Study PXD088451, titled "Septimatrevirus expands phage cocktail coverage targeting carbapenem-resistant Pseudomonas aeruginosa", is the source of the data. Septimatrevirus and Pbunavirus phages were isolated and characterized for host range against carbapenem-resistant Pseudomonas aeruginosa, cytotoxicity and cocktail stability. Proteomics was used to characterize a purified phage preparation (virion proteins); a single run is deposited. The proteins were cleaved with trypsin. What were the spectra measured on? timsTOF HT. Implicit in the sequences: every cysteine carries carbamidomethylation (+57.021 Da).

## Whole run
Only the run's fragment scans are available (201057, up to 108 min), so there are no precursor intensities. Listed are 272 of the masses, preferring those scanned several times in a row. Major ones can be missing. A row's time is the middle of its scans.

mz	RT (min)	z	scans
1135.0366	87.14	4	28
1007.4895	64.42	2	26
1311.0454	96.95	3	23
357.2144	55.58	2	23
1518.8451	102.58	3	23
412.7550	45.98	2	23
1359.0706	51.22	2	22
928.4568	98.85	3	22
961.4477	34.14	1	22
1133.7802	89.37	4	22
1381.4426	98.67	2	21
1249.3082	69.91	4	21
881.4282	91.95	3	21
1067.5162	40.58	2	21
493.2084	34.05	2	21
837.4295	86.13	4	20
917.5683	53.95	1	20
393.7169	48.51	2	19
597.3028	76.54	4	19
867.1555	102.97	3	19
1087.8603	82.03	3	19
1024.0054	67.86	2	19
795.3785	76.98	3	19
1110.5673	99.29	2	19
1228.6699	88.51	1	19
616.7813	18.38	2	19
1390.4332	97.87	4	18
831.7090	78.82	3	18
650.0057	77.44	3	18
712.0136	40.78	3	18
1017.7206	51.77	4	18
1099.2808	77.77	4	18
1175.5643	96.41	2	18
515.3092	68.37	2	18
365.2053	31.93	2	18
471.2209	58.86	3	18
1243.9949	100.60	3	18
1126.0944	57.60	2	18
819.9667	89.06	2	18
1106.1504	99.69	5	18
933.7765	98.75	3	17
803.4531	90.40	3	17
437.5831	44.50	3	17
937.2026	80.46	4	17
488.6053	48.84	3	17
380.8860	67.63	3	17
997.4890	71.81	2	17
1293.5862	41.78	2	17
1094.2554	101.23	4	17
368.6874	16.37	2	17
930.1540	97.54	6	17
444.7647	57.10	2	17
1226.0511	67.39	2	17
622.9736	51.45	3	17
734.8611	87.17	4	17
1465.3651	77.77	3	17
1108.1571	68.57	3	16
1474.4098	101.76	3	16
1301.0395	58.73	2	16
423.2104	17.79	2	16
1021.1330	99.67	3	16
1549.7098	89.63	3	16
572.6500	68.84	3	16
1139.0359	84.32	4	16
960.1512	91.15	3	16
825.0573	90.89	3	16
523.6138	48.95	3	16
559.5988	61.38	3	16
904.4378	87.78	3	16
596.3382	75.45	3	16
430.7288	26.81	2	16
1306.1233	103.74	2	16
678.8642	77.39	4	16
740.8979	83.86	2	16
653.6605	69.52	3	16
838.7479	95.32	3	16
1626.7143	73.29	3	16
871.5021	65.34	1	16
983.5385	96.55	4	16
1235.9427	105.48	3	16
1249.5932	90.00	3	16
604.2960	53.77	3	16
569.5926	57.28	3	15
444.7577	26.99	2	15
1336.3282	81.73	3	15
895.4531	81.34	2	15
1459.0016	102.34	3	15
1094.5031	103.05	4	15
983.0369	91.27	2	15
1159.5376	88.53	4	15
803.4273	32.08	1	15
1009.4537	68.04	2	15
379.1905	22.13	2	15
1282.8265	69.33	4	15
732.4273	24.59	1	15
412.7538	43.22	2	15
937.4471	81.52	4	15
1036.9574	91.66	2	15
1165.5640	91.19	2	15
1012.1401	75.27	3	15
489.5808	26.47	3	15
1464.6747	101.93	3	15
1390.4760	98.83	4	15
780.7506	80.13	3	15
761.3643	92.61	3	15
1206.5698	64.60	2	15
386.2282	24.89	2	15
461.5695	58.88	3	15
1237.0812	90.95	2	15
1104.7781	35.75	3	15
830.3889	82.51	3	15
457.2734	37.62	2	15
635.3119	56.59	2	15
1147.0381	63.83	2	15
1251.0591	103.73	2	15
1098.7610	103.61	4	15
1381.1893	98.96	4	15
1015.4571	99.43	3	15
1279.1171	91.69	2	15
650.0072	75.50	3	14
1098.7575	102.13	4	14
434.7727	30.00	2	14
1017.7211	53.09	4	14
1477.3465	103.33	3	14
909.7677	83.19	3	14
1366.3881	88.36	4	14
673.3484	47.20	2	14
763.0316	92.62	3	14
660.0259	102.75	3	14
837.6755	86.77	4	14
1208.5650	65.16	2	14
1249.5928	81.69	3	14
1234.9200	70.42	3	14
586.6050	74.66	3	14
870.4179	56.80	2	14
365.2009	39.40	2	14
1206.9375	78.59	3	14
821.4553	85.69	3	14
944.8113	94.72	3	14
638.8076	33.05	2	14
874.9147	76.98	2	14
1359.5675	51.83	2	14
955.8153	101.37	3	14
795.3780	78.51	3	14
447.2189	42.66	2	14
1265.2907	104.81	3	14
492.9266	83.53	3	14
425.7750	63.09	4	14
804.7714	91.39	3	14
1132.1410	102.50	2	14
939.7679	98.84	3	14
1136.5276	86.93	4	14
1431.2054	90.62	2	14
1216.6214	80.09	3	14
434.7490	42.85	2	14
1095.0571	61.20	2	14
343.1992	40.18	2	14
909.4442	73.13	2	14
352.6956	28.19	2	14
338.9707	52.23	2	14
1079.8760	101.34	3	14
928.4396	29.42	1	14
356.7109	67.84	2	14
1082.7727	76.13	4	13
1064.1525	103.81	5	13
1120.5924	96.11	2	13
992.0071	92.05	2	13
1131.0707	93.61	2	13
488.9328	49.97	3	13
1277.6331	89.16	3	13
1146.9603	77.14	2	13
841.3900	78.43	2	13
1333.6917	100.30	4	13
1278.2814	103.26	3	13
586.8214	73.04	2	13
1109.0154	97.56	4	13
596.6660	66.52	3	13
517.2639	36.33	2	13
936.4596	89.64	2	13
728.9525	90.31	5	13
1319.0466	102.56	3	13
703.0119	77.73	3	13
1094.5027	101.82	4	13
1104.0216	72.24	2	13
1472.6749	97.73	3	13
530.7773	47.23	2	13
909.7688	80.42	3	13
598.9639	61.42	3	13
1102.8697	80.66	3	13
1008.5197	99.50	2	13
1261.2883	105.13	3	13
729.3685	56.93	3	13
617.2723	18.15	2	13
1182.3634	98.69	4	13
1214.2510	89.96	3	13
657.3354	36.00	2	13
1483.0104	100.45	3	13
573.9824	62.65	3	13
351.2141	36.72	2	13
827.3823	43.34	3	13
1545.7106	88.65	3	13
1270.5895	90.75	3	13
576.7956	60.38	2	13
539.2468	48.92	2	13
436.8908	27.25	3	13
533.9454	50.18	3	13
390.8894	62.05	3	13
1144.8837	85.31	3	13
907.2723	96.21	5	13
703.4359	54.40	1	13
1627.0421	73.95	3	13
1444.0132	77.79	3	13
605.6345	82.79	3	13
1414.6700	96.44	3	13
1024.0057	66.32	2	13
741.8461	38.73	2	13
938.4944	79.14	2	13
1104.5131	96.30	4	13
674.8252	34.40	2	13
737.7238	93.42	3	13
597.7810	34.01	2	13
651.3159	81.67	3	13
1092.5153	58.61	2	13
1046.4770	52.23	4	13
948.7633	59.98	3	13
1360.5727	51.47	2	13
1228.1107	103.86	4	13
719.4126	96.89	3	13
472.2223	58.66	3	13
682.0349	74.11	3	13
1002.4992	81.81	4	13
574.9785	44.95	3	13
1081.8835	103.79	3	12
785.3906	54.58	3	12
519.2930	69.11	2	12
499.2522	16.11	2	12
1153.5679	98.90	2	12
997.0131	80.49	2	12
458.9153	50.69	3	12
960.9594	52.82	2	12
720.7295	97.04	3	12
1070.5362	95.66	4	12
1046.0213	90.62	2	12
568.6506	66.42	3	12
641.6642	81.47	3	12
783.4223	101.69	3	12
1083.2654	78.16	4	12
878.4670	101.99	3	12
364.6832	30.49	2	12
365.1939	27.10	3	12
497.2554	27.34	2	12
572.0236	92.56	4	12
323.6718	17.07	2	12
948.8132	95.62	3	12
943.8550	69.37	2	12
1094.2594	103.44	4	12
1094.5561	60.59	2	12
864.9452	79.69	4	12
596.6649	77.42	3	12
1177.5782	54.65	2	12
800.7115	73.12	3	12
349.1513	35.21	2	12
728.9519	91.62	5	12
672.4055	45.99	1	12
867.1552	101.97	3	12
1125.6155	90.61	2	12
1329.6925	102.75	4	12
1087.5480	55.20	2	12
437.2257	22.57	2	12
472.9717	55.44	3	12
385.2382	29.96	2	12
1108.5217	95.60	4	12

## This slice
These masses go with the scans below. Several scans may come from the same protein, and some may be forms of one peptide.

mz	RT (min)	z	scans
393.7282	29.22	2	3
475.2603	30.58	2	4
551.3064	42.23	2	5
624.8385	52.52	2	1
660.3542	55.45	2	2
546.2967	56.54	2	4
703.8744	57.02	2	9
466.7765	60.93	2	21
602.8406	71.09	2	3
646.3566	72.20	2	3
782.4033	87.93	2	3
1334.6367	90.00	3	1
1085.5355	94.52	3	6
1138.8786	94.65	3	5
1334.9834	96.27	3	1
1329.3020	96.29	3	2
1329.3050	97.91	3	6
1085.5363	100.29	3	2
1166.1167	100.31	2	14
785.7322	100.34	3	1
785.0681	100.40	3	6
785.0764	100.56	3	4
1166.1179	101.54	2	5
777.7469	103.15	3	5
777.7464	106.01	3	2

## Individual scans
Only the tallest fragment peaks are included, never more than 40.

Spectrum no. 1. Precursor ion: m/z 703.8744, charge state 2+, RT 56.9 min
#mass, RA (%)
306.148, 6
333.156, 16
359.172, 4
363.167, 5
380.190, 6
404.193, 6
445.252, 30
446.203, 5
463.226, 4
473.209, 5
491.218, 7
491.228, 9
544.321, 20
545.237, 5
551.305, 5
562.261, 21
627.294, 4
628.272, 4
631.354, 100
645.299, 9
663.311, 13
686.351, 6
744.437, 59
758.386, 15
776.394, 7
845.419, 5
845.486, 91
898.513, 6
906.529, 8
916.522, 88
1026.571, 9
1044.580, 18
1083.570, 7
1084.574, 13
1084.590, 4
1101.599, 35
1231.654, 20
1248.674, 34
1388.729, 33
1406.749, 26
Marked peaks: y4 at 445.252, y5 +V at 544.321, y6 +S at 631.354, y7 +I at 744.437, y8 +T at 845.486, y9 +A at 916.522, y10 +Q at 1044.580, y11 +G at 1101.599, y11^2+ at 551.305, y12 +F at 1248.674, b3 +SAF at 306.148, b4 +G at 363.167, b5 +Q at 491.228, b6 +A at 562.261, b7 +T at 663.311, b8 +I at 776.394, y9-18 at 898.513, y10-18 at 1026.571, y11-17 at 1084.574, y12-17 at 1231.654, b6-17 at 545.237, b7-18 at 645.299, b8-18 at 758.386, b9-18 at 845.419, parent at 1406.749, int. FGQ at 333.156, int. AFGQ at 404.193
Putative peptide: SAFGQATISVGNVR 99%
Source protein: Baseplate protein J-like barrel domain-containing protein (A0A6M4B7M4, Pseudomonas phage Epa15)

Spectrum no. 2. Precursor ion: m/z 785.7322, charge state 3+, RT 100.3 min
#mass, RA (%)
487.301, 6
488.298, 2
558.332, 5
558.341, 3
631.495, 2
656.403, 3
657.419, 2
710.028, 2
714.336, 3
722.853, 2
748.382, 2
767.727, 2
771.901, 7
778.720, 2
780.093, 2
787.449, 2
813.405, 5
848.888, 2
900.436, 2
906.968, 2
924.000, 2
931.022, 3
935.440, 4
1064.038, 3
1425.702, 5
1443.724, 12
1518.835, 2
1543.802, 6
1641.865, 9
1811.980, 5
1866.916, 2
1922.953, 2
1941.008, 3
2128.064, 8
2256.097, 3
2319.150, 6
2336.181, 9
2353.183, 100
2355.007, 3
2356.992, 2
Marked peaks: y5 at 487.301, y6 +A at 558.332, y15 at 1443.724, y16^2+ +V at 771.901, y17 +V at 1641.865, y19 +GL at 1811.980, y20 +E at 1941.008, y22^2+ +GE at 1064.038, y23 +E at 2256.097, b7 at 714.336, b8 +V at 813.405, y15-18 at 1425.702
Putative peptide: VEGEEGLVVGASLSAFEVAGAIAR, carrying an aluminium ion in place of three protons (+23.958 Da) at an undetermined site 40%
Source protein: Baseplate protein J-like barrel domain-containing protein (A0A6M4B7M4, Pseudomonas phage Epa15), if the peptide is right

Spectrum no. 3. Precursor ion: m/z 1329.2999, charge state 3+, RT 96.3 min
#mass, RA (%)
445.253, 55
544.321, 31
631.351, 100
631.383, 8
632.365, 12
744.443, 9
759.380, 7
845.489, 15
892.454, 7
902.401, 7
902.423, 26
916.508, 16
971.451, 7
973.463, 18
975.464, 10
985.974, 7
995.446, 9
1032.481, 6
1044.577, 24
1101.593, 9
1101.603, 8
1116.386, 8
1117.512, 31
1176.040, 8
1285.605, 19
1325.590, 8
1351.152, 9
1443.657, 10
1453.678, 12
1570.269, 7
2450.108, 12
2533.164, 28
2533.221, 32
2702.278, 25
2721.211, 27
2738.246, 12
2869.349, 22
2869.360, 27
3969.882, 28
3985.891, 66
Compared with scan 1, this peptide measures about 2579.14 Da heavier. Recurring here: scan 1's y4, y5, y6, y7, y8, y9, y10 and y11.
Marked peaks: y4 at 445.253, y5 +V at 544.321, y6 +S at 631.351, y7 +I at 744.443, y8 +T at 845.489, y9 +A at 916.508, y10 +Q at 1044.577, y11 +G at 1101.603, y24 at 2533.221, y26^2+ +PA at 1351.152, y28 +PA at 2869.360, b8 at 902.423, b9 +A at 973.463, b11 +GS at 1117.512, b13 +PA at 1285.605, b15 +PA at 1453.678, b27 at 2738.246, b27-17 at 2721.211, parent at 3985.891
Putative peptide: LCQVACVAAGSPAPAPGDFTSEYVMSAFGQATISVGNVR 90%
Source protein: Baseplate protein J-like barrel domain-containing protein (A0A6M4B7M4, Pseudomonas phage Epa15)

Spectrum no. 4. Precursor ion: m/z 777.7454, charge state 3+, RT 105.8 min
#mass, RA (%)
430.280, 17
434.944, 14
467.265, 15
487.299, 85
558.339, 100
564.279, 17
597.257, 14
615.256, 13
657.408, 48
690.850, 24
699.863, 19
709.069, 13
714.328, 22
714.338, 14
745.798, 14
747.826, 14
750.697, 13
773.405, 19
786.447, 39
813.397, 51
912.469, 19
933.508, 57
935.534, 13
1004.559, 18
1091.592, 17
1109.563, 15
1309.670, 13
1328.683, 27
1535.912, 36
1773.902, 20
Marked peaks: y4 at 430.280, y5 +G at 487.299, y6 +A at 558.339, y7 +V at 657.408, y8 +E at 786.447, y9 +F at 933.508, y9^2+ at 467.265, y10 +A at 1004.559, y11 +S at 1091.592, b7 at 714.328, b8 +V at 813.397, b9 +V at 912.469, b18 at 1773.902, b12-18 at 1109.563, b14-18 at 1309.670
Putative peptide: VEGEEGLVVGASLSAFEVAGAIAR 90%
Source protein: Baseplate protein J-like barrel domain-containing protein (A0A6M4B7M4, Pseudomonas phage Epa15)

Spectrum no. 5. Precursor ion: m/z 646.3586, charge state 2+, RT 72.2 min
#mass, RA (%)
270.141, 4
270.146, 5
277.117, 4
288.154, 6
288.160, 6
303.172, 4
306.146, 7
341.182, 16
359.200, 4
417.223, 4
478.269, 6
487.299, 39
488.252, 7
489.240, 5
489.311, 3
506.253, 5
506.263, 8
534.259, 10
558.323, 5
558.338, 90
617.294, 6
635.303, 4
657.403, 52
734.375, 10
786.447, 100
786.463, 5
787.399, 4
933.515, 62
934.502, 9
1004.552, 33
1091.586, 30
Relative to scan 4, the neutral mass is about 1039.51 Da lighter. Recurring here: that scan's y5, y6, y7, y8, y9, y10 and y11. Moved by the same mass: that scan's b18 to 734.375 (b7 here).
Marked peaks: y5 at 487.299, y6 +A at 558.338, y7 +V at 657.403, y8 +E at 786.447, y9 +F at 933.515, y10 +A at 1004.552, y11 +S at 1091.586, b3 +SLS at 288.154, b5 +AF at 506.263, b6 +E at 635.303, b7 +V at 734.375, b3-18 at 270.146, b4-18 at 341.182, b5-18 at 488.252, b6-18 at 617.294, b8-18 at 787.399, a5 at 478.269, int. FE at 277.117, int. SAF at 306.146
Putative peptide: SLSAFEVAGAIAR 99%
Source protein: Baseplate protein J-like barrel domain-containing protein (A0A6M4B7M4, Pseudomonas phage Epa15)

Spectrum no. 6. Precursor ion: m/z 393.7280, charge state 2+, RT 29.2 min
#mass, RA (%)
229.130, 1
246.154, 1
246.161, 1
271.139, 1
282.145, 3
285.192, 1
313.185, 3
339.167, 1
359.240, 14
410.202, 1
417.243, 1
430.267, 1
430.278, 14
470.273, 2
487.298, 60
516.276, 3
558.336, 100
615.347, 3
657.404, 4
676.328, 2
Relative to scan 5, the neutral mass is about 505.26 Da lighter. The peaks in common include scan 5's y5, y6 and y7.
Marked peaks: y2 +AR at 246.154, y3 +I at 359.240, y4 +A at 430.278, y5 +G at 487.298, y6 +A at 558.336, y7 +V at 657.404, y2-17 at 229.130, y5-17 at 470.273, b3-18 at 282.145, b4-18 at 339.167, b5-18 at 410.202, int. AGAI at 313.185
Putative peptide: EVAGAIAR 99%
Source protein: Baseplate protein J-like barrel domain-containing protein (A0A6M4B7M4, Pseudomonas phage Epa15)

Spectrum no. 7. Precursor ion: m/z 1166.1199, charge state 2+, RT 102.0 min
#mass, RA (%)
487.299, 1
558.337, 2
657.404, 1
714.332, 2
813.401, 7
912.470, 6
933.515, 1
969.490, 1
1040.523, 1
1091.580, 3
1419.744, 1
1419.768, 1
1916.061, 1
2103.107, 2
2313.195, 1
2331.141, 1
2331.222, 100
Same neutral mass as scan 4, in a different charge state, but 4 min earlier. Shared peaks include scan 4's b7, b8, b9, y5, y6, y7, y9 and y11.
Marked peaks: y5 at 487.299, y6 +A at 558.337, y7 +V at 657.404, y9 +FE at 933.515, y11 +SA at 1091.580, y15 at 1419.768, y22 at 2103.107, b7 at 714.332, b8 +V at 813.401, b9 +V at 912.470, b10 +G at 969.490, b11 +A at 1040.523, parent at 2331.222
Putative peptide: VEGEEGLVVGASLSAFEVAGAIAR 90%
Source protein: Baseplate protein J-like barrel domain-containing protein (A0A6M4B7M4, Pseudomonas phage Epa15)

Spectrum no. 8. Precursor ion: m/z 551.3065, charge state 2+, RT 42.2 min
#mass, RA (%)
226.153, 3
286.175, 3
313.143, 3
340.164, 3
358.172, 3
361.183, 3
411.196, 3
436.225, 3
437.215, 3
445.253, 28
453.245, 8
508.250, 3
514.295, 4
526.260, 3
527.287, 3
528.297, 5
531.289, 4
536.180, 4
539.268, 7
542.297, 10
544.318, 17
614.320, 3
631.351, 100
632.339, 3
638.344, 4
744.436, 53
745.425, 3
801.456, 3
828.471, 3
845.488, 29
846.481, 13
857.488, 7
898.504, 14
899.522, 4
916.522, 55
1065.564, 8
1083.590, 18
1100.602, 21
Against scan 1, this peptide measures about 305.14 Da lighter. Recurring here: that scan's y4, y5, y6, y7, y8 and y9. Shifted by that mass: scan 1's b7 to 358.172 (b4 here).
Marked peaks: y4 at 445.253, y5 +V at 544.318, y6 +S at 631.351, y7 +I at 744.436, y8 +T at 845.488, y9 +A at 916.522, b4 at 358.172, y5-17 at 527.287, y6-17 at 614.320, y9-18 at 898.504, b4-18 at 340.164, b5-18 at 453.245, parent-18^2+ at 542.297, int. ATI at 286.175
Putative peptide: GQATISVGNVR 99%
Source protein: Baseplate protein J-like barrel domain-containing protein (A0A6M4B7M4, Pseudomonas phage Epa15)

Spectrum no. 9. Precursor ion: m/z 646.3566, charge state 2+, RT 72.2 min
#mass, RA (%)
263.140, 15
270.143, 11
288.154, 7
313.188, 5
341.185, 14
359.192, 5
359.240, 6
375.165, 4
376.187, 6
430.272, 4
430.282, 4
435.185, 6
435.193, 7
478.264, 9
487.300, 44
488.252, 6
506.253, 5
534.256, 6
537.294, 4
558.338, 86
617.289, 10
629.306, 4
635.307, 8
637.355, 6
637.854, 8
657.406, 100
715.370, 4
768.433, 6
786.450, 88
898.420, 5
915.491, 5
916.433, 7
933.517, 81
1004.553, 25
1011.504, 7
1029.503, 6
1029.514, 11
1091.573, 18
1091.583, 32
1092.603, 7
Same precursor as scan 5 and at about the same time. The peaks in common include scan 5's b6, y5, y6, y7, y8, y9, y10 and y11.
Marked peaks: y3 +IAR at 359.240, y4 +A at 430.282, y5 +G at 487.300, y6 +A at 558.338, y7 +V at 657.406, y8 +E at 786.450, y9 +F at 933.517, y10 +A at 1004.553, y11 +S at 1091.583, b3 +SLS at 288.154, b4 +A at 359.192, b6 +FE at 635.307, y8-18 at 768.433, y11-18^2+ at 537.294, b3-18 at 270.143, b4-18 at 341.185, b5-18 at 488.252, b6-18 at 617.289, parent-18^2+ at 637.355, int. AGAI at 313.188, int. FEV at 376.187, int. SAFE at 435.185, parent-18^2+ M+1 at 637.854
Putative peptide: SLSAFEVAGAIAR 99%
Source protein: Baseplate protein J-like barrel domain-containing protein (A0A6M4B7M4, Pseudomonas phage Epa15)

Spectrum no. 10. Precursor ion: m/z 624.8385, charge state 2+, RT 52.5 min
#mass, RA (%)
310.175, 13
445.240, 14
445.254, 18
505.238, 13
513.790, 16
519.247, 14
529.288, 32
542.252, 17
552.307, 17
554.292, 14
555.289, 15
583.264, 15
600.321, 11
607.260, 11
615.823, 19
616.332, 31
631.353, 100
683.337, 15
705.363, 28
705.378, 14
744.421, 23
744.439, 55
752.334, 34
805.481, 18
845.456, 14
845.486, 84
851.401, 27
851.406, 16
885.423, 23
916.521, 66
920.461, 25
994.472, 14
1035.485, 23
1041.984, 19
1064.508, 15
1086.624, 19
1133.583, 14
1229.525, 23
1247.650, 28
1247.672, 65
Relative to scan 8, this peptide measures about 147.06 Da heavier. The peaks in common include that scan's y4, y6, y7, y8 and y9. Moved by the same mass: that scan's b4 to 505.238 (b5 here).
Marked peaks: y4 at 445.254, y6 +SV at 631.353, y7 +I at 744.439, y8 +T at 845.486, y9 +A at 916.521, b5 at 505.238, b7 +IS at 705.363, y10-18^2+ at 513.790, b6-18 at 600.321, parent-17^2+ at 616.332
Putative peptide: FGQATISVGNVR 99%
Source protein: Baseplate protein J-like barrel domain-containing protein (A0A6M4B7M4, Pseudomonas phage Epa15)

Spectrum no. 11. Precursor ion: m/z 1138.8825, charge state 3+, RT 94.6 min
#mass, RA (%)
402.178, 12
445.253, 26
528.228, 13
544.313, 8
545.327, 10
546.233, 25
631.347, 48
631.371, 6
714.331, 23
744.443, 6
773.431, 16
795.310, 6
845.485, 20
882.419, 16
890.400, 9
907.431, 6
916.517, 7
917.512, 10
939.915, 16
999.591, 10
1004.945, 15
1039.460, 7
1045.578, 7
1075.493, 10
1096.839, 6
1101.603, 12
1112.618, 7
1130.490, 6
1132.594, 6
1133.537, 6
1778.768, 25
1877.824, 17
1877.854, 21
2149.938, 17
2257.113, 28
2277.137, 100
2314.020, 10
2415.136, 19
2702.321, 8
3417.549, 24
Against scan 3, this peptide measures about 571.25 Da lighter. Recurring here: that scan's y4, y5, y6, y7, y8, y9 and y11. Moved by the same mass: scan 3's b15 to 882.419 (b10 here).
Marked peaks: y4 at 445.253, y5 +V at 544.313, y6 +S at 631.347, y7 +I at 744.443, y8 +T at 845.485, y9 +A at 916.517, y11 +GQ at 1101.603, b4 at 402.178, b6 +GS at 546.233, b8 +PA at 714.331, b10 +PA at 882.419, b18 at 1778.768, b19 +V at 1877.824, b23 at 2314.020, b6-18 at 528.228
Putative peptide: CVAAGSPAPAPGDFTSEYVMSAFGQATISVGNVR 90%
Source protein: Baseplate protein J-like barrel domain-containing protein (A0A6M4B7M4, Pseudomonas phage Epa15)

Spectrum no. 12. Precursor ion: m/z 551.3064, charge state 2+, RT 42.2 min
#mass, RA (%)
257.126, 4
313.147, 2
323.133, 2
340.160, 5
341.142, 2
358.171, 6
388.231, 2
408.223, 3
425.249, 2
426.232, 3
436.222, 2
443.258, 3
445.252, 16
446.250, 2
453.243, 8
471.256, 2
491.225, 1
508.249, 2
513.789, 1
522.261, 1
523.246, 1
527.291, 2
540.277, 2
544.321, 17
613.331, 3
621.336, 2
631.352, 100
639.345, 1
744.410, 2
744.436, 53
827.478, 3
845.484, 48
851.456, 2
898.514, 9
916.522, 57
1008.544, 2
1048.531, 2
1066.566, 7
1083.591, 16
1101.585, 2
The same precursor as scan 8 and at about the same time. Shared peaks include that scan's b4, y4, y5, y6, y7, y8 and y9.
Marked peaks: y3 +NVR at 388.231, y4 +G at 445.252, y5 +V at 544.321, y6 +S at 631.352, y7 +I at 744.436, y8 +T at 845.484, y9 +A at 916.522, b3 +GQA at 257.126, b4 +T at 358.171, b5 +I at 471.256, y5-17 at 527.291, y8-18 at 827.478, y9-18 at 898.514, y10-18^2+ at 513.789, b4-18 at 340.160, b4-17 at 341.142, b5-18 at 453.243, b6-18 at 540.277, b7-18 at 639.345, a5 at 443.258
Putative peptide: GQATISVGNVR 99%
Source protein: Baseplate protein J-like barrel domain-containing protein (A0A6M4B7M4, Pseudomonas phage Epa15)

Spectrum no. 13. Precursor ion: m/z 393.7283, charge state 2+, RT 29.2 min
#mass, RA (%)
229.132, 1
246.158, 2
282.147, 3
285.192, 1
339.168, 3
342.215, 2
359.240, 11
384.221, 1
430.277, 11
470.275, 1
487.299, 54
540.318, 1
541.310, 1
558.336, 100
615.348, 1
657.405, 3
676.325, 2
The same precursor as scan 6 and at about the same time. Shared peaks include that scan's y2, y3, y4, y5, y6 and y7.
Marked peaks: y2 +AR at 246.158, y3 +I at 359.240, y4 +A at 430.277, y5 +G at 487.299, y6 +A at 558.336, y7 +V at 657.405, y2-17 at 229.132, y3-17 at 342.215, y5-17 at 470.275, y6-17 at 541.310, b3-18 at 282.147, b4-18 at 339.168
Putative peptide: EVAGAIAR 99%
Source protein: Baseplate protein J-like barrel domain-containing protein (A0A6M4B7M4, Pseudomonas phage Epa15)

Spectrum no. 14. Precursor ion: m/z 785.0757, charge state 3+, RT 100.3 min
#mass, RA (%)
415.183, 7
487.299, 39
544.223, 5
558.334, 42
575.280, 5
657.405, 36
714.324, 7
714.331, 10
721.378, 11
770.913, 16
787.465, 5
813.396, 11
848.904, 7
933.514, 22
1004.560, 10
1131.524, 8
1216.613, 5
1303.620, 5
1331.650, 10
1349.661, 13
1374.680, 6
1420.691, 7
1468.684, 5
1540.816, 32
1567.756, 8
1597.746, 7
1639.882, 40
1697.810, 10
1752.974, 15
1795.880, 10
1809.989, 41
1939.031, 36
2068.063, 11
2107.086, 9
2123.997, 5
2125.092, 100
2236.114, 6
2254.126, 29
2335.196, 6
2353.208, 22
Marked peaks: -
Putative peptide: unassigned

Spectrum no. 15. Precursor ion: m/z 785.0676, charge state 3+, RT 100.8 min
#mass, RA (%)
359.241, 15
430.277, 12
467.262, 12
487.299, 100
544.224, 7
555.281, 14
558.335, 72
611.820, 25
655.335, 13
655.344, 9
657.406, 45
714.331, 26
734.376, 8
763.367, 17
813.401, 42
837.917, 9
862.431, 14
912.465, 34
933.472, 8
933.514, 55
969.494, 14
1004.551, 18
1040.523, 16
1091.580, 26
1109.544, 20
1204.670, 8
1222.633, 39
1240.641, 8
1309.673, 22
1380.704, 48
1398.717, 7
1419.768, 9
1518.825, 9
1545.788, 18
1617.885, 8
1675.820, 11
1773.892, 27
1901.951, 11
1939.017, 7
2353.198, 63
Marked peaks: -
Putative peptide: no peptide assigned

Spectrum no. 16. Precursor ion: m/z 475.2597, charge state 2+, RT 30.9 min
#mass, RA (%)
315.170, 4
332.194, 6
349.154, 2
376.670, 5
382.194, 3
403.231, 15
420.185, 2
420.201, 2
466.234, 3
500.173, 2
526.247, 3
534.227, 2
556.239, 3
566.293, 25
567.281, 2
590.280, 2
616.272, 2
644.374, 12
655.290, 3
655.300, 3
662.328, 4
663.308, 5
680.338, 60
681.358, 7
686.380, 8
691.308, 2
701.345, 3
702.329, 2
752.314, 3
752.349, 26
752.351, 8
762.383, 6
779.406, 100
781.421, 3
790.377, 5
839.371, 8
Marked peaks: y3 +QGK at 332.194, y4 +A at 403.231, y5 +Y at 566.293, y6 +N at 680.338, y7 +V at 779.406, y3-17 at 315.170, y6-17 at 663.308, y7-17 at 762.383, int. NYA at 349.154, int. YAQG at 420.185
Putative peptide: AVVNYAQGK 99%
Source protein: Baseplate protein J-like barrel domain-containing protein (A0A6M4B7M4, Pseudomonas phage Epa15)

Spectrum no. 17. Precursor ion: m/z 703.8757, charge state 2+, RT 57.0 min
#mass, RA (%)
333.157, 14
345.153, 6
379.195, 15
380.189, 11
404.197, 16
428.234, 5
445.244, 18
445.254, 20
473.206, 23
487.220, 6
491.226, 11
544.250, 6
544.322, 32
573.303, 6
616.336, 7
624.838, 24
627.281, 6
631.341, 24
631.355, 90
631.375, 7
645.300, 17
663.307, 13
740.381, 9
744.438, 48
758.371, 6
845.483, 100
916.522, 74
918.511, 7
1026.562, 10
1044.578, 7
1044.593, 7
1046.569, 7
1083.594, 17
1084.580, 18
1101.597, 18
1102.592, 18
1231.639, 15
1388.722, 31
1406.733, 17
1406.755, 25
Same precursor as scan 1 and at about the same time. Recurring here: scan 1's y4, y5, y6, y7, y8, y9, y10 and y11.
Marked peaks: y4 at 445.254, y5 +V at 544.322, y6 +S at 631.355, y7 +I at 744.438, y8 +T at 845.483, y9 +A at 916.522, y10 +Q at 1044.578, y11 +G at 1101.597, y12^2+ +F at 624.838, b5 at 491.226, b7 +AT at 663.307, y10-18 at 1026.562, y11-18 at 1083.594, y11-17 at 1084.580, y12-17 at 1231.639, b4-18 at 345.153, b6-18 at 544.250, b7-18 at 645.300, parent at 1406.733, int. FGQ at 333.157, int. AFGQ at 404.197, y11 M+1 at 1102.592
Putative peptide: SAFGQATISVGNVR 99%
Source protein: Baseplate protein J-like barrel domain-containing protein (A0A6M4B7M4, Pseudomonas phage Epa15)

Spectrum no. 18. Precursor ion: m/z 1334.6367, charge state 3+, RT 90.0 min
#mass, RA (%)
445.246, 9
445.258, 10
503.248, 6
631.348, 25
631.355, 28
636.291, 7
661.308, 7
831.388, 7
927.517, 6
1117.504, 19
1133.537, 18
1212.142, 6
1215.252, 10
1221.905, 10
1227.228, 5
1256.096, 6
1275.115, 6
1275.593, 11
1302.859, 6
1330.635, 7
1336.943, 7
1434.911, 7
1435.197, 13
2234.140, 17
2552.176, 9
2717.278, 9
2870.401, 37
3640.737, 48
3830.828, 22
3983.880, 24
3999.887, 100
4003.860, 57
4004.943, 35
Relative to scan 3, the neutral mass is about 16.01 Da heavier. The peaks in common include that scan's b11, y4 and y6.
Marked peaks: y4 at 445.246, y6 +SV at 631.355, y24^2+ at 1275.115, y26 +PA at 2717.278, b7 at 831.388, b11 at 1117.504
Putative peptide: LCQVACVAAGSPAPAPGDFTSEYVM(ox)SAFGQATISVGNVR 60%
Source protein: Baseplate protein J-like barrel domain-containing protein (A0A6M4B7M4, Pseudomonas phage Epa15), if the peptide is right

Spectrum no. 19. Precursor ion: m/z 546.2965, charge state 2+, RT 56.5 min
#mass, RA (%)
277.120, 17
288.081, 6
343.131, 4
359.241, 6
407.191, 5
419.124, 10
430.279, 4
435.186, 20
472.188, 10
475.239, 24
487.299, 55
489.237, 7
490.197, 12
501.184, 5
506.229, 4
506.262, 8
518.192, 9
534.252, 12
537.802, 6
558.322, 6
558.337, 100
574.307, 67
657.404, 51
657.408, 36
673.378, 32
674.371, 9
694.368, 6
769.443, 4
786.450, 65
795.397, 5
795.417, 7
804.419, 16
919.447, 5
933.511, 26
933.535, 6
Against scan 9, the neutral mass is about 200.12 Da lighter. Recurring here: scan 9's y3, y4, y5, y6, y7, y8 and y9. Shifted by that mass: scan 9's b6 to 435.186 (b4 here).
Marked peaks: y3 +IAR at 359.241, y4 +A at 430.279, y5 +G at 487.299, y6 +A at 558.337, y7 +V at 657.404, y8 +E at 786.450, y9 +F at 933.511, b4 at 435.186, b5 +V at 534.252, a4 at 407.191, a5 at 506.262, int. FE at 277.120
Putative peptide: SAFEVAGAIAR 99%
Source protein: Baseplate protein J-like barrel domain-containing protein (A0A6M4B7M4, Pseudomonas phage Epa15)

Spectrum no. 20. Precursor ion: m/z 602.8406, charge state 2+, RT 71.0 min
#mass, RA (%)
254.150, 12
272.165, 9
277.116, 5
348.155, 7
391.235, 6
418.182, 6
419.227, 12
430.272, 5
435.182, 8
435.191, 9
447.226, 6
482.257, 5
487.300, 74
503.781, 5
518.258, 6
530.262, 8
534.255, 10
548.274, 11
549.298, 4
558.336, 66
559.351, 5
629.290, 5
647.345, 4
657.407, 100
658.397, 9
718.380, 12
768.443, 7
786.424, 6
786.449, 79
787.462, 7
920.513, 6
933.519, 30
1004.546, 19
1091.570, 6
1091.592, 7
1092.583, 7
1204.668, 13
Compared with scan 9, the neutral mass is about 87.03 Da lighter. Shared peaks include scan 9's y4, y5, y6, y7, y8, y9, y10 and y11. Moved by the same mass: scan 9's b4 to 272.165 (b3 here), b6 to 548.274 (b5 here).
Marked peaks: y4 at 430.272, y5 +G at 487.300, y6 +A at 558.336, y7 +V at 657.407, y8 +E at 786.449, y9 +F at 933.519, y10 +A at 1004.546, y11 +S at 1091.592, b3 +LSA at 272.165, b4 +F at 419.227, b5 +E at 548.274, b6 +V at 647.345, b7 +A at 718.380, y8-18 at 768.443, b3-18 at 254.150, b5-18 at 530.262, a4 at 391.235, parent at 1204.668, int. AFE at 348.155, int. SAFE at 435.191, int. AFEV at 447.226
Putative peptide: LSAFEVAGAIAR 99%
Source protein: Baseplate protein J-like barrel domain-containing protein (A0A6M4B7M4, Pseudomonas phage Epa15)

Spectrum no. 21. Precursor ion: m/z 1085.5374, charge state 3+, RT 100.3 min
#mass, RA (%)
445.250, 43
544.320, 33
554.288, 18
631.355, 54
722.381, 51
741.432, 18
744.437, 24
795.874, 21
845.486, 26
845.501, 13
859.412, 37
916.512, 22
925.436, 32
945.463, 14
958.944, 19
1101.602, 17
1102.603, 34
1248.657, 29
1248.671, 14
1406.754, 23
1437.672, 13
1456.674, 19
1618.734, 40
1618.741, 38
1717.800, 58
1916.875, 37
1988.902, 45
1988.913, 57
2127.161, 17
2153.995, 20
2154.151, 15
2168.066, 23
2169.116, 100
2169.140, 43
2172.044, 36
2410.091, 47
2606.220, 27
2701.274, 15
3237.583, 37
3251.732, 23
Compared with scan 11, the neutral mass is about 160.04 Da lighter. Shared peaks include that scan's y4, y5, y6, y7, y8, y9 and y11. Moved by the same mass: scan 11's b8 to 554.288 (b7 here), b10 to 722.381 (b9 here), b18 to 1618.741 (b17 here), b19 to 1717.800 (b18 here), b23 to 2153.995 (b22 here).
Marked peaks: y4 at 445.250, y5 +V at 544.320, y6 +S at 631.355, y7 +I at 744.437, y8 +T at 845.486, y9 +A at 916.512, y11 +GQ at 1101.602, y12 +F at 1248.671, y14 +SA at 1406.754, y26 at 2701.274, b7 at 554.288, b9 +PA at 722.381, b17 at 1618.741, b18 +V at 1717.800, b22 at 2153.995, b25 +GQA at 2410.091, b16-18 at 1437.672, b21-18 at 1988.902, b27-18 at 2606.220
Putative peptide: VAAGSPAPAPGDFTSEYVMSAFGQATISVGNVR 90%
Source protein: Baseplate protein J-like barrel domain-containing protein (A0A6M4B7M4, Pseudomonas phage Epa15)

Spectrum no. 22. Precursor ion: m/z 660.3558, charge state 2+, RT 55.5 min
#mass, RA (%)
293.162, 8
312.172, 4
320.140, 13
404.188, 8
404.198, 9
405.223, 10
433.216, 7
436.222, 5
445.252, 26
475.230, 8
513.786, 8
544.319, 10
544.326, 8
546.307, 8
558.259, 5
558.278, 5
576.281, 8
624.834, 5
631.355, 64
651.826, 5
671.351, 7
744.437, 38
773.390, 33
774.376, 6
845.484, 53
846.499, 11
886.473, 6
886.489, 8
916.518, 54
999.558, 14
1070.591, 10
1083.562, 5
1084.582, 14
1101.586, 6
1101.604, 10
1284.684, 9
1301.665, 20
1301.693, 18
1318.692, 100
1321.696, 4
Against scan 10, this peptide measures about 71.03 Da heavier. The peaks in common include scan 10's y4, y6, y7, y8 and y9. Shifted by that mass: scan 10's b5 to 576.281 (b6 here).
Marked peaks: y4 at 445.252, y5 +V at 544.319, y6 +S at 631.355, y7 +I at 744.437, y8 +T at 845.484, y9 +A at 916.518, y11 +GQ at 1101.604, y12^2+ +F at 624.834, b4 at 404.188, b5 +A at 475.230, b6 +T at 576.281, y10-18^2+ at 513.786, y11-17 at 1084.582, b6-18 at 558.259, b7-18 at 671.351
Putative peptide: AFGQATISVGNVR 99%
Source protein: Baseplate protein J-like barrel domain-containing protein (A0A6M4B7M4, Pseudomonas phage Epa15)

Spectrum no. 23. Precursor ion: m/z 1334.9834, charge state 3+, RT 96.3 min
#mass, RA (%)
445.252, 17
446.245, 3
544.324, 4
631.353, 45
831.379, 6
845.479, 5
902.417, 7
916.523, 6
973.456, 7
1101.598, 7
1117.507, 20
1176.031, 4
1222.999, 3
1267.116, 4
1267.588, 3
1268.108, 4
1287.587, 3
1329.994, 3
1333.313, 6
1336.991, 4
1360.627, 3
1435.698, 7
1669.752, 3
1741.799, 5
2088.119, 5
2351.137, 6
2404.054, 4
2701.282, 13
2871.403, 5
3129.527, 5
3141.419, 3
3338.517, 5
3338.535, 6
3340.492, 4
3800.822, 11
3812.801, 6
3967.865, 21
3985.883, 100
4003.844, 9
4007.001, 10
Marked peaks: y4 at 445.252, y5 +V at 544.324, y6 +S at 631.353, y8 +TI at 845.479, y9 +A at 916.523, y11 +GQ at 1101.598, b7 at 831.379, b8 +A at 902.417, b9 +A at 973.456, b11 +GS at 1117.507, b13-18 at 1267.588, b15-18 at 1435.698
Putative peptide: LCQVACVAAGSPAPAPGDFTSEYVM(ox)SAFGQATISVGNVR as its M+1 isotope 65% / LCQVACVAAGSPAPAP(ox)GDFTSEYVMSAFGQATISVGNVR as its M+1 isotope 15%
The fragments leave the site open.
Source protein: Baseplate protein J-like barrel domain-containing protein (A0A6M4B7M4, Pseudomonas phage Epa15)

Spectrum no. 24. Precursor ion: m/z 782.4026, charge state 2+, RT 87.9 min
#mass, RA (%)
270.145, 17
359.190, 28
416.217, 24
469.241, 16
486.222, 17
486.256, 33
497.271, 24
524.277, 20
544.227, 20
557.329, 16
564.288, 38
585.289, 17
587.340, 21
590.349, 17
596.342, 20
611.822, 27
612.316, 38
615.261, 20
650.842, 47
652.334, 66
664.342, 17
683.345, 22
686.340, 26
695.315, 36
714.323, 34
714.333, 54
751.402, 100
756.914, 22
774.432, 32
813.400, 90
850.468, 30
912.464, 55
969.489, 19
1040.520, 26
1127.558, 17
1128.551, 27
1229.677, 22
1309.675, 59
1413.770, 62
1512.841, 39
Against scan 4, the neutral mass is about 767.42 Da lighter. The peaks in common include that scan's b7, b8 and b9.
Marked peaks: y5 at 524.277, y7 +GA at 652.334, y8 +V at 751.402, y9 +V at 850.468, b5 at 544.227, b7 +GL at 714.333, b8 +V at 813.400, b9 +V at 912.464, b10 +G at 969.489, b11 +A at 1040.520, b12 +S at 1127.558, b14-18 at 1309.675, a7 at 686.340, int. ASLS at 359.190
Putative peptide: VEGEEGLVVGASLSAF 90%
Source protein: Baseplate protein J-like barrel domain-containing protein (A0A6M4B7M4, Pseudomonas phage Epa15)

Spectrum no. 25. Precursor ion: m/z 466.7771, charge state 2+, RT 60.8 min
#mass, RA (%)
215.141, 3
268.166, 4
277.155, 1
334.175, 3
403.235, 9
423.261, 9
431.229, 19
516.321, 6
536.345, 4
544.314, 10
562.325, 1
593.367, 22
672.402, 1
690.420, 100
Marked peaks: y3 +YIK at 423.261, y4 +I at 536.345, y5 +G at 593.367, y6 +P at 690.420, a2 at 215.141, int. IPG at 268.166, int. IY at 277.155, int. GIY at 334.175, int. PGIY at 431.229, int. PGIYI at 544.314
Putative peptide: EIPGIYIK 99%
Source protein: Baseplate protein J-like barrel domain-containing protein (A0A6M4B7M4, Pseudomonas phage Epa15)

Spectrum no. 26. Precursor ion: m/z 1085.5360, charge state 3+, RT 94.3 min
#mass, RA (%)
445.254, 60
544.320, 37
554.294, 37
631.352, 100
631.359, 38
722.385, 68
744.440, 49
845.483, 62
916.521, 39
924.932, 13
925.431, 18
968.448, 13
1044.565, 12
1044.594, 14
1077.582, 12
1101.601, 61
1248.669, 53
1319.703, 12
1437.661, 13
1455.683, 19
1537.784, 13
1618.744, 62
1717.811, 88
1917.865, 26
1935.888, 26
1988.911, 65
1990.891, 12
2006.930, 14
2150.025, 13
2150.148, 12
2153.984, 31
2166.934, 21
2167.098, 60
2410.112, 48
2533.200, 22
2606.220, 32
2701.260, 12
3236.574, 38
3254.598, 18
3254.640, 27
Same precursor as scan 21, but 6 min earlier. The peaks in common include that scan's y5, y6, y7, y8, y9, y11, y12 and y26.
Marked peaks: y4 at 445.254, y5 +V at 544.320, y6 +S at 631.352, y7 +I at 744.440, y8 +T at 845.483, y9 +A at 916.521, y10 +Q at 1044.594, y11 +G at 1101.601, y12 +F at 1248.669, y13 +A at 1319.703, y15 +MS at 1537.784, y24 at 2533.200, y26 +PA at 2701.260, b7 at 554.294, b9 +PA at 722.385, b16 at 1455.683, b17 +Y at 1618.744, b18 +V at 1717.811, b20 +MS at 1935.888, b21 +A at 2006.930, b22 +F at 2153.984, b25 +GQA at 2410.112, b16-18 at 1437.661, b20-18 at 1917.865, b21-18 at 1988.911, b27-18 at 2606.220, parent at 3254.598
Putative peptide: VAAGSPAPAPGDFTSEYVMSAFGQATISVGNVR 90%
Source protein: Baseplate protein J-like barrel domain-containing protein (A0A6M4B7M4, Pseudomonas phage Epa15)

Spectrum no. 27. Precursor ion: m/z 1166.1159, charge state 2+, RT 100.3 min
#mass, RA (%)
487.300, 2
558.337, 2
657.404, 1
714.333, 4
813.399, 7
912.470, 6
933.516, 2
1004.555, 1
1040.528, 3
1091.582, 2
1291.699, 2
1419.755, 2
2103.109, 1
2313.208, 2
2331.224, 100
The same neutral mass as scan 4, at another charge, but 6 min earlier. Shared peaks include scan 4's b8, b9, y5, y6, y7, y9, y10 and y11.
Marked peaks: y5 at 487.300, y6 +A at 558.337, y7 +V at 657.404, y9 +FE at 933.516, y10 +A at 1004.555, y11 +S at 1091.582, y13 +SL at 1291.699, y15 +GA at 1419.755, y22 at 2103.109, b7 at 714.333, b8 +V at 813.399, b9 +V at 912.470, b11 +GA at 1040.528, parent at 2331.224
Putative peptide: VEGEEGLVVGASLSAFEVAGAIAR 90%
Source protein: Baseplate protein J-like barrel domain-containing protein (A0A6M4B7M4, Pseudomonas phage Epa15)

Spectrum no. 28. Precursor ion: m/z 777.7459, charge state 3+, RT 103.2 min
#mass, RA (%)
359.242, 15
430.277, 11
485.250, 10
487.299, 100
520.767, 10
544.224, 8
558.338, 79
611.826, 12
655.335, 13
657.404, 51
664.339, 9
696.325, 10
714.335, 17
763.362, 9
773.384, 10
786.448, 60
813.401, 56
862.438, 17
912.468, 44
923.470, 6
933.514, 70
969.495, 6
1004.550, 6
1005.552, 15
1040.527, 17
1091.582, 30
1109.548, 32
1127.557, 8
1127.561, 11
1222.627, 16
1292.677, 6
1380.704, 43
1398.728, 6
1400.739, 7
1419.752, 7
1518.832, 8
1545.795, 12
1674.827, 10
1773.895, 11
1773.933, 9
The same neutral mass as scan 27, at another charge, but 3 min later. The peaks in common include that scan's b11, y5, y6, y7, y9, y10, y11 and y15.
Marked peaks: y3 +IAR at 359.242, y4 +A at 430.277, y5 +G at 487.299, y6 +A at 558.338, y7 +V at 657.404, y8 +E at 786.448, y9 +F at 933.514, y10 +A at 1004.550, y11 +S at 1091.582, y15 at 1419.752, y16 +V at 1518.832, b5 at 544.224, b7 +GL at 714.335, b8 +V at 813.401, b9 +V at 912.468, b10 +G at 969.495, b11 +A at 1040.527, b12 +S at 1127.557, b15 +LSA at 1398.728, b16 +F at 1545.795, b17 +E at 1674.827, b18 +V at 1773.895, b7-18 at 696.325, b12-18 at 1109.548, b13-18 at 1222.627, b15-18 at 1380.704
Putative peptide: VEGEEGLVVGASLSAFEVAGAIAR 99%
Source protein: Baseplate protein J-like barrel domain-containing protein (A0A6M4B7M4, Pseudomonas phage Epa15)

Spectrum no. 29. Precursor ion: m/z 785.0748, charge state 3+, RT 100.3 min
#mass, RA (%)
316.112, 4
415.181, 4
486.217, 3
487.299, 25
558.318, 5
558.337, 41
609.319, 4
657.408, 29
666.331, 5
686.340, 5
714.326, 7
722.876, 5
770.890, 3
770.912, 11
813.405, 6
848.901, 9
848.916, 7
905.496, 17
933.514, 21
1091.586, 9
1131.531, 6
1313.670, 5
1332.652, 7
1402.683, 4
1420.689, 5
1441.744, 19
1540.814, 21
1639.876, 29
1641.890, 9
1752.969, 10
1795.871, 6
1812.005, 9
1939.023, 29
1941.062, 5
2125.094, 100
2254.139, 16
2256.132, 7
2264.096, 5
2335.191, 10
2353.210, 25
Marked peaks: -
Putative peptide: no peptide assigned

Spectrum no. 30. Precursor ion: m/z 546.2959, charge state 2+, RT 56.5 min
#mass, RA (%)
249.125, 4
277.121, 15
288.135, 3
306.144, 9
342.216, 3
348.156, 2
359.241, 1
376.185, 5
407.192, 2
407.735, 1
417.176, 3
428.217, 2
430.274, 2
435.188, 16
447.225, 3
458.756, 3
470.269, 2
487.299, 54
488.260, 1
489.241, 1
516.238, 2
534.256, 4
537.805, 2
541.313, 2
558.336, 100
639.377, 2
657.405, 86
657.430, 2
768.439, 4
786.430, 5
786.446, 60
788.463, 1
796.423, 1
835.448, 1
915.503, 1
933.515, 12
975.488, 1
Same precursor as scan 19 and at about the same time. Recurring here: scan 19's b5, y3, y4, y5, y6, y7, y8 and y9.
Marked peaks: y3 +IAR at 359.241, y4 +A at 430.274, y5 +G at 487.299, y6 +A at 558.336, y7 +V at 657.405, y8 +E at 786.446, y9 +F at 933.515, b3 +SAF at 306.144, b4 +E at 435.188, b5 +V at 534.256, y3-17 at 342.216, y5-17 at 470.269, y6-17 at 541.313, y8-18 at 768.439, y9-18 at 915.503, b3-18 at 288.135, b4-18 at 417.176, a4 at 407.192, int. FE-28 at 249.125, int. FE at 277.121, int. AFE at 348.156, int. FEV at 376.185, int. AFEV at 447.225
Putative peptide: SAFEVAGAIAR 99%
Source protein: Baseplate protein J-like barrel domain-containing protein (A0A6M4B7M4, Pseudomonas phage Epa15)

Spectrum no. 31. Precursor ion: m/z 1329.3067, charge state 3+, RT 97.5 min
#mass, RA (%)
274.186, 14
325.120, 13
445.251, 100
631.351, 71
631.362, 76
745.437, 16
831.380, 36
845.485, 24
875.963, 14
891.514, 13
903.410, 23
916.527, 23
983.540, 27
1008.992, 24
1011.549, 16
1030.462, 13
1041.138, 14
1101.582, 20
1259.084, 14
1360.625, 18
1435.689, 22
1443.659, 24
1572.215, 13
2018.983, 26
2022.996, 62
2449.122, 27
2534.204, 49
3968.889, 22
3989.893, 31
Same precursor as scan 3. The peaks in common include that scan's y4, y6, y8, y9 and y11.
Marked peaks: y2 +VR at 274.186, y4 +GN at 445.251, y6 +SV at 631.351, y8 +TI at 845.485, y9 +A at 916.527, y11 +GQ at 1101.582, b7 at 831.380, b10 +AAG at 1030.462, b24 at 2449.122, b15-18 at 1435.689
Putative peptide: LCQVACVAAGSPAPAPGDFTSEYVMSAFGQATISVGNVR 60%
Source protein: Baseplate protein J-like barrel domain-containing protein (A0A6M4B7M4, Pseudomonas phage Epa15), if the peptide is right

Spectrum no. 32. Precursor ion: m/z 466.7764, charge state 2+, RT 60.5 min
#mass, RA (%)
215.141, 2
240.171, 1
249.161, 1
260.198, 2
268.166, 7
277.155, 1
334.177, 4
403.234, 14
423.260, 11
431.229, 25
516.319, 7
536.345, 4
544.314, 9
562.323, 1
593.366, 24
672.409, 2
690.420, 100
The same precursor as scan 25 and at about the same time. The peaks in common include that scan's y3, y4, y5 and y6.
Marked peaks: y2 +IK at 260.198, y3 +Y at 423.260, y4 +I at 536.345, y5 +G at 593.366, y6 +P at 690.420, a2 at 215.141, int. IY-28 at 249.161, int. IPG at 268.166, int. IY at 277.155, int. GIY at 334.177, int. PGIY at 431.229, int. PGIYI at 544.314
Putative peptide: EIPGIYIK 99%
Source protein: Baseplate protein J-like barrel domain-containing protein (A0A6M4B7M4, Pseudomonas phage Epa15)

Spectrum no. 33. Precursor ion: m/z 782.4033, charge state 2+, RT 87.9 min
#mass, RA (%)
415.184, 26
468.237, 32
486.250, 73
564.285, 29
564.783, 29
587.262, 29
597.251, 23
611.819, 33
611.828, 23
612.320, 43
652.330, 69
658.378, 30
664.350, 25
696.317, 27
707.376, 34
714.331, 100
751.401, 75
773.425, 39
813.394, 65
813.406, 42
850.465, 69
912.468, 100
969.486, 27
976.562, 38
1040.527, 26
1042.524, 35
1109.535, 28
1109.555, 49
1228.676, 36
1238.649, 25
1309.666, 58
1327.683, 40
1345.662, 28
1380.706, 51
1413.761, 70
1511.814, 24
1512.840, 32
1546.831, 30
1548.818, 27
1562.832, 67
The same precursor as scan 24 and at about the same time. The peaks in common include that scan's b7, b8, b9, b10, b11, y7, y8 and y9.
Marked peaks: y7 at 652.330, y8 +V at 751.401, y9 +V at 850.465, b4 at 415.184, b7 +EGL at 714.331, b8 +V at 813.394, b9 +V at 912.468, b10 +G at 969.486, b11 +A at 1040.527, b14 +SLS at 1327.683, b7-18 at 696.317, b12-18 at 1109.555, b14-18 at 1309.666, b15-18 at 1380.706
Putative peptide: VEGEEGLVVGASLSAF 90%
Source protein: Baseplate protein J-like barrel domain-containing protein (A0A6M4B7M4, Pseudomonas phage Epa15)

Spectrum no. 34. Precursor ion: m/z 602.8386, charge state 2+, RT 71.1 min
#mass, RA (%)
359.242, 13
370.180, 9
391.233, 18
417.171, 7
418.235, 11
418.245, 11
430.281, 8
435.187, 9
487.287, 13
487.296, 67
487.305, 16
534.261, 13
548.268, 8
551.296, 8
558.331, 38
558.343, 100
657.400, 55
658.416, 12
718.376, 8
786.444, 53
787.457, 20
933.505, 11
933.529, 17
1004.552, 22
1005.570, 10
Same precursor as scan 20 and at about the same time. The peaks in common include scan 20's b7, y4, y5, y6, y7, y8, y9 and y10.
Marked peaks: y3 +IAR at 359.242, y4 +A at 430.281, y5 +G at 487.296, y6 +A at 558.331, y7 +V at 657.400, y8 +E at 786.444, y9 +F at 933.505, y10 +A at 1004.552, b5 at 548.268, b7 +VA at 718.376, int. SAFE at 435.187
Putative peptide: LSAFEVAGAIAR 99%
Source protein: Baseplate protein J-like barrel domain-containing protein (A0A6M4B7M4, Pseudomonas phage Epa15)

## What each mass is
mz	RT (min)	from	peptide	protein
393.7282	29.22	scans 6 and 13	EVAGAIAR	Baseplate protein J-like barrel domain-containing protein (A0A6M4B7M4)
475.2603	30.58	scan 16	AVVNYAQGK	Baseplate protein J-like barrel domain-containing protein (A0A6M4B7M4)
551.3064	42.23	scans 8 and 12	GQATISVGNVR	Baseplate protein J-like barrel domain-containing protein (A0A6M4B7M4)
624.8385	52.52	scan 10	FGQATISVGNVR	Baseplate protein J-like barrel domain-containing protein (A0A6M4B7M4)
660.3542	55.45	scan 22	AFGQATISVGNVR	Baseplate protein J-like barrel domain-containing protein (A0A6M4B7M4)
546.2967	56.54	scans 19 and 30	SAFEVAGAIAR	Baseplate protein J-like barrel domain-containing protein (A0A6M4B7M4)
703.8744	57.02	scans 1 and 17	SAFGQATISVGNVR	Baseplate protein J-like barrel domain-containing protein (A0A6M4B7M4)
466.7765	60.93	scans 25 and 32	EIPGIYIK	Baseplate protein J-like barrel domain-containing protein (A0A6M4B7M4)
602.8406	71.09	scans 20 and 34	LSAFEVAGAIAR	Baseplate protein J-like barrel domain-containing protein (A0A6M4B7M4)
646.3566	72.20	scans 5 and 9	SLSAFEVAGAIAR	Baseplate protein J-like barrel domain-containing protein (A0A6M4B7M4)
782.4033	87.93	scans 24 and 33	VEGEEGLVVGASLSAF	Baseplate protein J-like barrel domain-containing protein (A0A6M4B7M4)
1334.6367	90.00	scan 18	LCQVACVAAGSPAPAPGDFTSEYVM(ox)SAFGQATISVGNVR (uncertain)	Baseplate protein J-like barrel domain-containing protein (A0A6M4B7M4), if the peptide is right
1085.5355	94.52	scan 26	VAAGSPAPAPGDFTSEYVMSAFGQATISVGNVR	Baseplate protein J-like barrel domain-containing protein (A0A6M4B7M4)
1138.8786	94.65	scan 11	CVAAGSPAPAPGDFTSEYVMSAFGQATISVGNVR	Baseplate protein J-like barrel domain-containing protein (A0A6M4B7M4)
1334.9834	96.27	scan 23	LCQVACVAAGSPAPAPGDFTSEYVM(ox)SAFGQATISVGNVR as its M+1 isotope (site uncertain)	Baseplate protein J-like barrel domain-containing protein (A0A6M4B7M4)
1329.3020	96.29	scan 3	LCQVACVAAGSPAPAPGDFTSEYVMSAFGQATISVGNVR	Baseplate protein J-like barrel domain-containing protein (A0A6M4B7M4)
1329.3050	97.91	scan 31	LCQVACVAAGSPAPAPGDFTSEYVMSAFGQATISVGNVR (uncertain)	Baseplate protein J-like barrel domain-containing protein (A0A6M4B7M4), if the peptide is right
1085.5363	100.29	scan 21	VAAGSPAPAPGDFTSEYVMSAFGQATISVGNVR	Baseplate protein J-like barrel domain-containing protein (A0A6M4B7M4)
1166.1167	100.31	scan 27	VEGEEGLVVGASLSAFEVAGAIAR	Baseplate protein J-like barrel domain-containing protein (A0A6M4B7M4)
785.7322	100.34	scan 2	VEGEEGLVVGASLSAFEVAGAIAR and an aluminium ion in place of three protons (+23.958 Da), position not fixed by the fragments (only a guess)	Baseplate protein J-like barrel domain-containing protein (A0A6M4B7M4), if the peptide is right
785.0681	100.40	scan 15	unassigned	-
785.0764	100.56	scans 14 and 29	unassigned	-
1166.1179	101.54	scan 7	VEGEEGLVVGASLSAFEVAGAIAR	Baseplate protein J-like barrel domain-containing protein (A0A6M4B7M4)
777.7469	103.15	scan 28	VEGEEGLVVGASLSAFEVAGAIAR	Baseplate protein J-like barrel domain-containing protein (A0A6M4B7M4)
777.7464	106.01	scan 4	VEGEEGLVVGASLSAFEVAGAIAR	Baseplate protein J-like barrel domain-containing protein (A0A6M4B7M4)

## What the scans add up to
- Scans 1, 3, 4, 5, 6, 7, 8, 9, 10, 11, 12, 13, 16, 17, 19, 20, 21, 22, 23, 24, 25, 26, 27, 28, 30, 32, 33 and 34: 15 peptides of Baseplate protein J-like barrel domain-containing protein (A0A6M4B7M4, Pseudomonas phage Epa15). These scans cover residues 334-413 of its 417 residues. Scans 2, 18 and 31 may belong here too.